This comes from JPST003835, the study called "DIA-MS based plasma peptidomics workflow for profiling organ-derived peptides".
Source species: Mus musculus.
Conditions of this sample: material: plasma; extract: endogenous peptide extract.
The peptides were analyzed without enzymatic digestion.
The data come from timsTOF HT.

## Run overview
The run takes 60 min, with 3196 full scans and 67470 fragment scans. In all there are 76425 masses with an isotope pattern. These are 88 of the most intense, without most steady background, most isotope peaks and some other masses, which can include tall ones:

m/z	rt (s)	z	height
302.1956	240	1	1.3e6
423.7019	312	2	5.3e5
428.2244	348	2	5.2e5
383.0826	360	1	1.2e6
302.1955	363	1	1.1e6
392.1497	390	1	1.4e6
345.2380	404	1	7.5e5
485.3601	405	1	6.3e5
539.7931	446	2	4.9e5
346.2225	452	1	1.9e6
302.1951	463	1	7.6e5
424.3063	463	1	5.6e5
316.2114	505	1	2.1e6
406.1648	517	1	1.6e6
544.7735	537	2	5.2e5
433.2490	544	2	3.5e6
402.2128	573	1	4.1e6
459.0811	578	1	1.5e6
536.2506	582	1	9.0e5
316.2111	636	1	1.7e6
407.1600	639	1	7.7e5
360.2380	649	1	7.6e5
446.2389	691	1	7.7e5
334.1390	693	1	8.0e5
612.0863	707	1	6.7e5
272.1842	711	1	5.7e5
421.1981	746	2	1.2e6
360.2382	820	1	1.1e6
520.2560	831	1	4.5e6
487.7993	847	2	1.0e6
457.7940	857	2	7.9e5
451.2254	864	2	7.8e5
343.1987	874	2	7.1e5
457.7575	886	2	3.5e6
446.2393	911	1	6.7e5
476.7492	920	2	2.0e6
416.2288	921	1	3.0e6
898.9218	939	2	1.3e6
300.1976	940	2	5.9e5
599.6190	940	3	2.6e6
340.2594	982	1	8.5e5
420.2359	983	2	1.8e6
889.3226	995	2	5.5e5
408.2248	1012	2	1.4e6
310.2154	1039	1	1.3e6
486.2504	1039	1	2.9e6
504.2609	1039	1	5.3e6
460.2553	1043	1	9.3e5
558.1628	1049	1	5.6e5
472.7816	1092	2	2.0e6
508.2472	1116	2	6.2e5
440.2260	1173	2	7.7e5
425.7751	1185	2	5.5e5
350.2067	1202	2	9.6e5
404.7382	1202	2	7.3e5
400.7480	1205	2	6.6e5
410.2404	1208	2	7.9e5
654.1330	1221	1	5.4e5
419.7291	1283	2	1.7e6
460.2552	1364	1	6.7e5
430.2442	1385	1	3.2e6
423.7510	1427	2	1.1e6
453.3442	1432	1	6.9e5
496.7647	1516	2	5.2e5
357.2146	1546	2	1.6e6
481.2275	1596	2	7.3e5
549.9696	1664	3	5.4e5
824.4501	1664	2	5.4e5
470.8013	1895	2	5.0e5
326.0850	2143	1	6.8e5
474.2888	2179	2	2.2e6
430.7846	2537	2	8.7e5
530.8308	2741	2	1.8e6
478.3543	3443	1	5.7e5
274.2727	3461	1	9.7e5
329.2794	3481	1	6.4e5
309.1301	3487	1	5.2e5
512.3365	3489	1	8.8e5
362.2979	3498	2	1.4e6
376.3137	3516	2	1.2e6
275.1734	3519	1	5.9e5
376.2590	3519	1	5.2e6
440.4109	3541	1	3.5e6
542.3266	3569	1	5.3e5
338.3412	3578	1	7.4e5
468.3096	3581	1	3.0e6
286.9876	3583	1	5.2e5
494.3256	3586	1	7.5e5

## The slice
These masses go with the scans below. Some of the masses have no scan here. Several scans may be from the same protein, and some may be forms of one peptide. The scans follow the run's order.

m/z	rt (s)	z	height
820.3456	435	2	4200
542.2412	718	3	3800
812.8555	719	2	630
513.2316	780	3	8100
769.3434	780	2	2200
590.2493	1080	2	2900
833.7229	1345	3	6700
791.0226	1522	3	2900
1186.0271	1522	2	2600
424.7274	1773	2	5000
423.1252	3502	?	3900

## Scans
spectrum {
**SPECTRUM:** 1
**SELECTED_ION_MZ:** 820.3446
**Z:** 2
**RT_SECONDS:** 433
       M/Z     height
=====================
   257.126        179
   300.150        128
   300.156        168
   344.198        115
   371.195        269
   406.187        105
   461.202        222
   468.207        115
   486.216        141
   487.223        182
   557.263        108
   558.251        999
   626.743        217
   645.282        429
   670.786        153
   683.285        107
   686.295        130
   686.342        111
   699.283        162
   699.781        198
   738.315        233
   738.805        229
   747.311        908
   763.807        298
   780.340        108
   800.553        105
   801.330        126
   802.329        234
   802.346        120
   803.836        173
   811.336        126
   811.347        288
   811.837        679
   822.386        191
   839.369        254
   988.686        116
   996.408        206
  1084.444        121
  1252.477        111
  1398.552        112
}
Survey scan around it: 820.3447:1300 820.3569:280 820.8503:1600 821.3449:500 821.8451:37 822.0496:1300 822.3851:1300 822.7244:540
Possible identities:
1. IEGADAEDGHSPGEQQ [very strong, 99%]
From: Complement factor B (Cfb, P04186)
Peak identities:
461.202,y4
558.251,y5
645.282,y6
839.369,y8
699.283,y14++
763.807,y15++
300.156,b3
371.195,b4
486.216,b5
557.263,b6
686.295,b7
801.330,b8
683.285,b14++
747.311,b15++
257.126,y2-H2O
1252.477,y12-NH3
626.743,y12-NH3++
468.207,b5-H2O
738.315,b15-H2O++
738.805,b15-NH3++
811.336,parent-H2O++
811.837,parent-NH3++
699.781,y14++ 13C

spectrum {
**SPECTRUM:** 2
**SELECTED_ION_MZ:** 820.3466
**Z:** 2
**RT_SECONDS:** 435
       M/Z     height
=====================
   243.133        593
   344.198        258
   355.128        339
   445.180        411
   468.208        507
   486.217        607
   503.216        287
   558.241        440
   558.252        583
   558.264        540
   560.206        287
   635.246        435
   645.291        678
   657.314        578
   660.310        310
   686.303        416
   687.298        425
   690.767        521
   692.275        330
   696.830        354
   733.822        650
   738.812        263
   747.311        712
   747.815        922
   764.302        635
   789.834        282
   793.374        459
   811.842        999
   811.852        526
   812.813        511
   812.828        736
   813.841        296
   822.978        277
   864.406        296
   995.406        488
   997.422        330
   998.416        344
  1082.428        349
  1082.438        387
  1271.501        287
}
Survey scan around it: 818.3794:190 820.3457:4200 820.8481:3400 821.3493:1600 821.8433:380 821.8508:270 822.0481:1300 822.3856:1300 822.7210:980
The same precursor as scan 1 and at about the same time. Shared peaks include scan 1's b5, b7, b15++, y5 and y6.
Possible identities:
1. IEGADAEDGHSPGEQQ [strong, 90%]
From: Complement factor B (Cfb, P04186)
Peak identities:
558.252,y5
645.291,y6
635.246,y12++
243.133,b2
486.217,b5
686.303,b7
995.406,b10
1082.438,b11
747.311,b15++
690.767,y14-NH3++
468.208,b5-H2O
747.815,b15++ 13C

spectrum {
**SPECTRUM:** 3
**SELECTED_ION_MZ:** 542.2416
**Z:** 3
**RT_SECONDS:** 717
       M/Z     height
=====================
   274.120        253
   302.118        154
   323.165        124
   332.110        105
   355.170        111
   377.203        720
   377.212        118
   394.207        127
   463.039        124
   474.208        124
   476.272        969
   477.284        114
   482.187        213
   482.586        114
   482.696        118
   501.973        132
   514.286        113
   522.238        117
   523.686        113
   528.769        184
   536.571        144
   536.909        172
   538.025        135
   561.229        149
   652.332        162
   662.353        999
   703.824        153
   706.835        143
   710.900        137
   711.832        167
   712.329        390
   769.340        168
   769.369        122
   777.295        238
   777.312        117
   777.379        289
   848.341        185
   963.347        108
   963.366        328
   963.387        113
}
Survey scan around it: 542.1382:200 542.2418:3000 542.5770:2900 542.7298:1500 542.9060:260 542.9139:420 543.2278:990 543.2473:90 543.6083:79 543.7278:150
Possible identities:
1. SDERSSDADWVTEK [very strong, 99%]
From: Complement factor B (Cfb, P04186)
Peak identities:
377.203,y3
476.272,y4
662.353,y5
777.379,y6
711.832,y12++
769.340,y13++
332.110,b3
777.295,b7
848.341,b8
963.366,b9
482.187,b9++
323.165,y5-NH3++
536.571,parent-NH3+++
536.909,parent-NH3+++ 13C

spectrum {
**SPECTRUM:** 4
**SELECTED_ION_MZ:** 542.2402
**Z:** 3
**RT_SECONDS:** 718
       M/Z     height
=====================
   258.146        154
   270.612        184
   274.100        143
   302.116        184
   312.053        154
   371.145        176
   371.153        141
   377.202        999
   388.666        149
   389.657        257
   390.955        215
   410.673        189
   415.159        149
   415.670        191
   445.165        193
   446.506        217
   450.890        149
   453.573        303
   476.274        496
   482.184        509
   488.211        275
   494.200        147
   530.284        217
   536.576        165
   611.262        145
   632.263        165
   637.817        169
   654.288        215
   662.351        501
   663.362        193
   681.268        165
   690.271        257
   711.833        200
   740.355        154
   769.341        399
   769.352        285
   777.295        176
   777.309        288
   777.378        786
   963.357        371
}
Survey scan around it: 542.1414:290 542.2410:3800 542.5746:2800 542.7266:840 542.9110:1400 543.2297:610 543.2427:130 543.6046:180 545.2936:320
The same precursor as scan 3 and at about the same time. The peaks in common include that scan's b9, b9++, y3, y4, y5, y6, y12++ and y13++.
Possible identities:
1. SDERSSDADWVTEK [very strong, 99%]
From: Complement factor B (Cfb, P04186)
Peak identities:
377.202,y3
476.274,y4
662.351,y5
777.378,y6
711.833,y12++
769.341,y13++
488.211,b4
777.295,b7
963.357,b9
482.184,b9++
258.146,y2-H2O
415.670,b8-H2O++
536.576,parent-NH3+++

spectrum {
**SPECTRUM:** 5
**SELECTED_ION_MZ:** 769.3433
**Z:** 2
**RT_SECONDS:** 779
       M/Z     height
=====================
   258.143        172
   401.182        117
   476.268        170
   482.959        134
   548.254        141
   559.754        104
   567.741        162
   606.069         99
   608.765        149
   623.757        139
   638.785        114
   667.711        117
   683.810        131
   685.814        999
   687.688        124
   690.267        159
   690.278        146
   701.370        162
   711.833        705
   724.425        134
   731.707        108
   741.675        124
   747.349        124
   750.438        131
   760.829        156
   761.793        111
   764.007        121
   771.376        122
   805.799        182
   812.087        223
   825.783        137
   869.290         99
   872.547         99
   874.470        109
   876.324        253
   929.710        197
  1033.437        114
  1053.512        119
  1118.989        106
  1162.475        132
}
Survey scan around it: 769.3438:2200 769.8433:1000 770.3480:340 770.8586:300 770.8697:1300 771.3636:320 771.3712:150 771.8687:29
Relative to scan 4, the neutral mass is about 87.03 Da lighter. Shared peaks include that scan's y4 and y12++. Moved by the same mass: that scan's b4 to 401.182 (b3 here), b7 to 690.267 (b6 here), b9 to 876.324 (b8 here).
Possible identities:
1. DERSSDADWVTEK [strong, 90%]
From: Complement factor B (Cfb, P04186)
Peak identities:
476.268,y4
711.833,y12++
401.182,b3
690.267,b6
876.324,b8
258.143,y2-H2O
1033.437,y9-NH3
638.785,y11-NH3++
760.829,parent-NH3++

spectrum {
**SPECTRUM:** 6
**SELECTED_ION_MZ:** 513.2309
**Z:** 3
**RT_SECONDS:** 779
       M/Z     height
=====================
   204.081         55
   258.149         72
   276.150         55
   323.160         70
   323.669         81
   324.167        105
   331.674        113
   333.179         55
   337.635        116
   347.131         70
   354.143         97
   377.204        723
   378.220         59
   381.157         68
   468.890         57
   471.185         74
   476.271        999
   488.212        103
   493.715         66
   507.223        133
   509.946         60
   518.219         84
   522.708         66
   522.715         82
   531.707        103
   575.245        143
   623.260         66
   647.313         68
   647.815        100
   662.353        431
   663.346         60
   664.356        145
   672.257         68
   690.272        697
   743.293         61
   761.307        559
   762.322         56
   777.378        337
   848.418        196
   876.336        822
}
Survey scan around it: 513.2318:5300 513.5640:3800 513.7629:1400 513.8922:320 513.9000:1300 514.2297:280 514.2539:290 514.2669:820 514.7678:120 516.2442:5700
Same neutral mass as scan 5, in a different charge state and at about the same time. The peaks in common include scan 5's b6, b8 and y4.
Possible identities:
1. DERSSDADWVTEK [very strong, 99%]
From: Complement factor B (Cfb, P04186)
Peak identities:
377.204,y3
476.271,y4
662.353,y5
777.378,y6
848.418,y7
647.313,y11++
488.212,b4
575.245,b5
690.272,b6
761.307,b7
381.157,b7++
876.336,b8
531.707,b9++
471.185,b4-NH3
672.257,b6-H2O
743.293,b7-H2O
522.708,b9-H2O++
623.260,b11-NH3++
507.223,parent-H2O+++
647.815,y11++ 13C

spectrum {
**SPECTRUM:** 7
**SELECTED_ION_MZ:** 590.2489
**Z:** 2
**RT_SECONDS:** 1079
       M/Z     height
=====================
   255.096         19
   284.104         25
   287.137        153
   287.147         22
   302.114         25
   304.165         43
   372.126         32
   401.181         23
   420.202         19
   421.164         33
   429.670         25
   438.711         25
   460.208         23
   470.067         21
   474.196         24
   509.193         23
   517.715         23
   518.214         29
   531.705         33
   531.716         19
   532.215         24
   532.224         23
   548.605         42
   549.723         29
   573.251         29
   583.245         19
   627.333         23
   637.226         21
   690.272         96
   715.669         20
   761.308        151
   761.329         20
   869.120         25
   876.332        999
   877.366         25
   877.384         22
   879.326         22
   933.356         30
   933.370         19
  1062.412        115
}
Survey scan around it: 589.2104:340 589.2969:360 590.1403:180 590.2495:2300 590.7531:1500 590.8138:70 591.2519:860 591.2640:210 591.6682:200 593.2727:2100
Relative to scan 6, this peptide measures about 358.19 Da lighter. The peaks in common include that scan's b6, b7, b8 and b9++. Moved by the same mass: that scan's y5 to 304.165 (y2 here).
Possible identities:
1. DERSSDADWV [very strong, 99%]
From: Complement factor B (Cfb, P04186)
Peak identities:
304.165,y2
401.181,b3
690.272,b6
761.308,b7
876.332,b8
1062.412,b9
531.705,b9++
429.670,b8-H2O++
302.114,internal DW

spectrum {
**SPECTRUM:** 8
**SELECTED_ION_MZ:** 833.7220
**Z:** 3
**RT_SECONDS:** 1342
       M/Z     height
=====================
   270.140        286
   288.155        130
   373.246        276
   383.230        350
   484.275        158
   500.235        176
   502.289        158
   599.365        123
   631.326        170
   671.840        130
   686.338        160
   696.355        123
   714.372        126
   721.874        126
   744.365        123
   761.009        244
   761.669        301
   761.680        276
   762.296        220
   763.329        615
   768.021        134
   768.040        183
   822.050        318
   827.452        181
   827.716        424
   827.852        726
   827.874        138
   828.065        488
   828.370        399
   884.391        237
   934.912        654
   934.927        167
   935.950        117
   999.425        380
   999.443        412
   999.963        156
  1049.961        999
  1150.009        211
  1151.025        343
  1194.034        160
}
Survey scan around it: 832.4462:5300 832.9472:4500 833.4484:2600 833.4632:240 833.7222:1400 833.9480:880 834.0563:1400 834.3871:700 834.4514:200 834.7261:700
Possible identities:
1. LSSLTETIEGADAEDGHSPGEQQK [strong, 90%]
From: Complement factor B (Cfb, P04186)
Peak identities:
686.338,y6
763.329,y15++
827.852,y16++
884.391,y17++
934.912,y18++
999.443,y19++
1049.961,y20++
1150.009,y22++
288.155,b3
502.289,b5
631.326,b6
270.140,b3-H2O
383.230,b4-H2O
484.275,b5-H2O
714.372,b7-H2O
827.452,b8-H2O
827.716,parent-H2O+++

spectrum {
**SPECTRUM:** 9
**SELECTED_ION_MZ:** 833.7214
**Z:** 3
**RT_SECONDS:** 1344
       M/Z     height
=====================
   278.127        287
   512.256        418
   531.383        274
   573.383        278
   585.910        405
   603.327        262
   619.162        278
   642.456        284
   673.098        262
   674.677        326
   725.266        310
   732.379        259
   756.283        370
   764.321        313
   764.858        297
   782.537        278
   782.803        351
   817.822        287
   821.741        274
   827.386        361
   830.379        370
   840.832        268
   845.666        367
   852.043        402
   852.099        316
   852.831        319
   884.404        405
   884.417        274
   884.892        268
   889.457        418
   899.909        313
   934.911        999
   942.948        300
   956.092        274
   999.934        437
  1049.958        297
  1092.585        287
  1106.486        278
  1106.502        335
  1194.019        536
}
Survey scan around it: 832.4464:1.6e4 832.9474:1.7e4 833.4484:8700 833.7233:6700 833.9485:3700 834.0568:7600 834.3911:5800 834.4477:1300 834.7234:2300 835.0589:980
The same precursor as scan 8 and at about the same time. Shared peaks include that scan's y17++, y18++ and y20++.
Possible identities:
1. LSSLTETIEGADAEDGHSPGEQQK [weak, 60%]
From: Complement factor B (Cfb, P04186), if the peptide is right
Peak identities:
884.404,y17++
934.911,y18++
1049.958,y20++
1106.502,y21++
732.379,b7

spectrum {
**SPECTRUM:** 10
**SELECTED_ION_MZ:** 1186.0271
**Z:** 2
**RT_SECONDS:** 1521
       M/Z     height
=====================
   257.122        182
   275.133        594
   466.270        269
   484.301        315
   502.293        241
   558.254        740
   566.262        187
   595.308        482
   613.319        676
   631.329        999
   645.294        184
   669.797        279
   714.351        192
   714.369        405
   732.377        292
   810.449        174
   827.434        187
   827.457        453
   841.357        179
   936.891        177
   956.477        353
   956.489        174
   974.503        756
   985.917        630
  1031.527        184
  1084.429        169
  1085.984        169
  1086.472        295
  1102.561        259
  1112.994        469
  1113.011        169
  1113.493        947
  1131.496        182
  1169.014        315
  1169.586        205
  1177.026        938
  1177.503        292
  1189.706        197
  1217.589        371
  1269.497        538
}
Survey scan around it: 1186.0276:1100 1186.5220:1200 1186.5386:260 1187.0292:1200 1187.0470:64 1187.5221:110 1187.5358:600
Relative to scan 8, this peptide measures about 128.10 Da lighter. The peaks in common include scan 8's b5 and b6. Moved by the same mass, divided by the ion's charge: that scan's y20++ to 985.917 (y19++ here).
Possible identities:
1. LSSLTETIEGADAEDGHSPGEQQ [very strong, 99%]
From: Complement factor B (Cfb, P04186)
Peak identities:
275.133,y2
558.254,y5
1269.497,y12
985.917,y19++
502.293,b5
631.329,b6
732.377,b7
974.503,b9
1031.527,b10
1102.561,b11
1217.589,b12
1112.994,b22++
257.122,y2-H2O
613.319,b6-H2O
714.369,b7-H2O
827.457,b8-H2O
956.489,b9-H2O
1177.026,parent-H2O++
1113.493,b22++ 13C

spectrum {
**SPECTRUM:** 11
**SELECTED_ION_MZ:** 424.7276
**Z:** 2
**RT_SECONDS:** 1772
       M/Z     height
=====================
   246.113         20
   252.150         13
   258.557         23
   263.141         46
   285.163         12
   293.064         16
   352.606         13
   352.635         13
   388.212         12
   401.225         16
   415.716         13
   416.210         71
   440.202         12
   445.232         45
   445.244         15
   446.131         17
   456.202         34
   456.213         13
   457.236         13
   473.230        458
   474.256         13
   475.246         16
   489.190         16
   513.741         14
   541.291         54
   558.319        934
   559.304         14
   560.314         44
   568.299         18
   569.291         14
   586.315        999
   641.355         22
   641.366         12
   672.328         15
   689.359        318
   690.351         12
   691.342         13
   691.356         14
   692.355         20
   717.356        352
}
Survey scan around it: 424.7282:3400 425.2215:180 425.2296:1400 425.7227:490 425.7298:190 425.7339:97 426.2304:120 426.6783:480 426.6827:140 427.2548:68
Possible identities:
1. RGAMGIML [very strong, 99%]
From: Ras-related protein Rab-8A (Rab8a, P55258) (or a close relative)
Peak identities:
263.141,y2
692.355,y7
285.163,b3
416.210,b4
473.230,b5
586.315,b6
717.356,b7
456.202,b5-NH3
568.299,b6-H2O
569.291,b6-NH3
388.212,a4
445.232,a5
558.319,a6
689.359,a7
415.716,parent-H2O++

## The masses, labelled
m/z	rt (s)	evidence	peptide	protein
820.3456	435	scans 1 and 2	IEGADAEDGHSPGEQQ	Cfb
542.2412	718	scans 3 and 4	SDERSSDADWVTEK	Cfb
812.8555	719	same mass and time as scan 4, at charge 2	SDERSSDADWVTEK	Cfb
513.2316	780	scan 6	DERSSDADWVTEK	Cfb
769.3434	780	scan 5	DERSSDADWVTEK	Cfb
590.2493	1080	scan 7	DERSSDADWV	Cfb
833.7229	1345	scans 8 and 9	LSSLTETIEGADAEDGHSPGEQQK	Cfb
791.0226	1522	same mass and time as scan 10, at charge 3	LSSLTETIEGADAEDGHSPGEQQ	Cfb
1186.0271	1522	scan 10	LSSLTETIEGADAEDGHSPGEQQ	Cfb
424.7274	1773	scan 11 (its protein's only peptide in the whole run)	RGAMGIML	Rab8a (or a close relative) (rests on one peptide)
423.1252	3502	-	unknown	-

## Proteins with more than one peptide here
- Scans 1, 2, 3, 4, 5, 6, 7, 8 and 10: 6 peptides of Complement factor B (Cfb, P04186). These scans cover residues 232-255 and 322-335 of its 761 residues. Scan 9 may belong here too.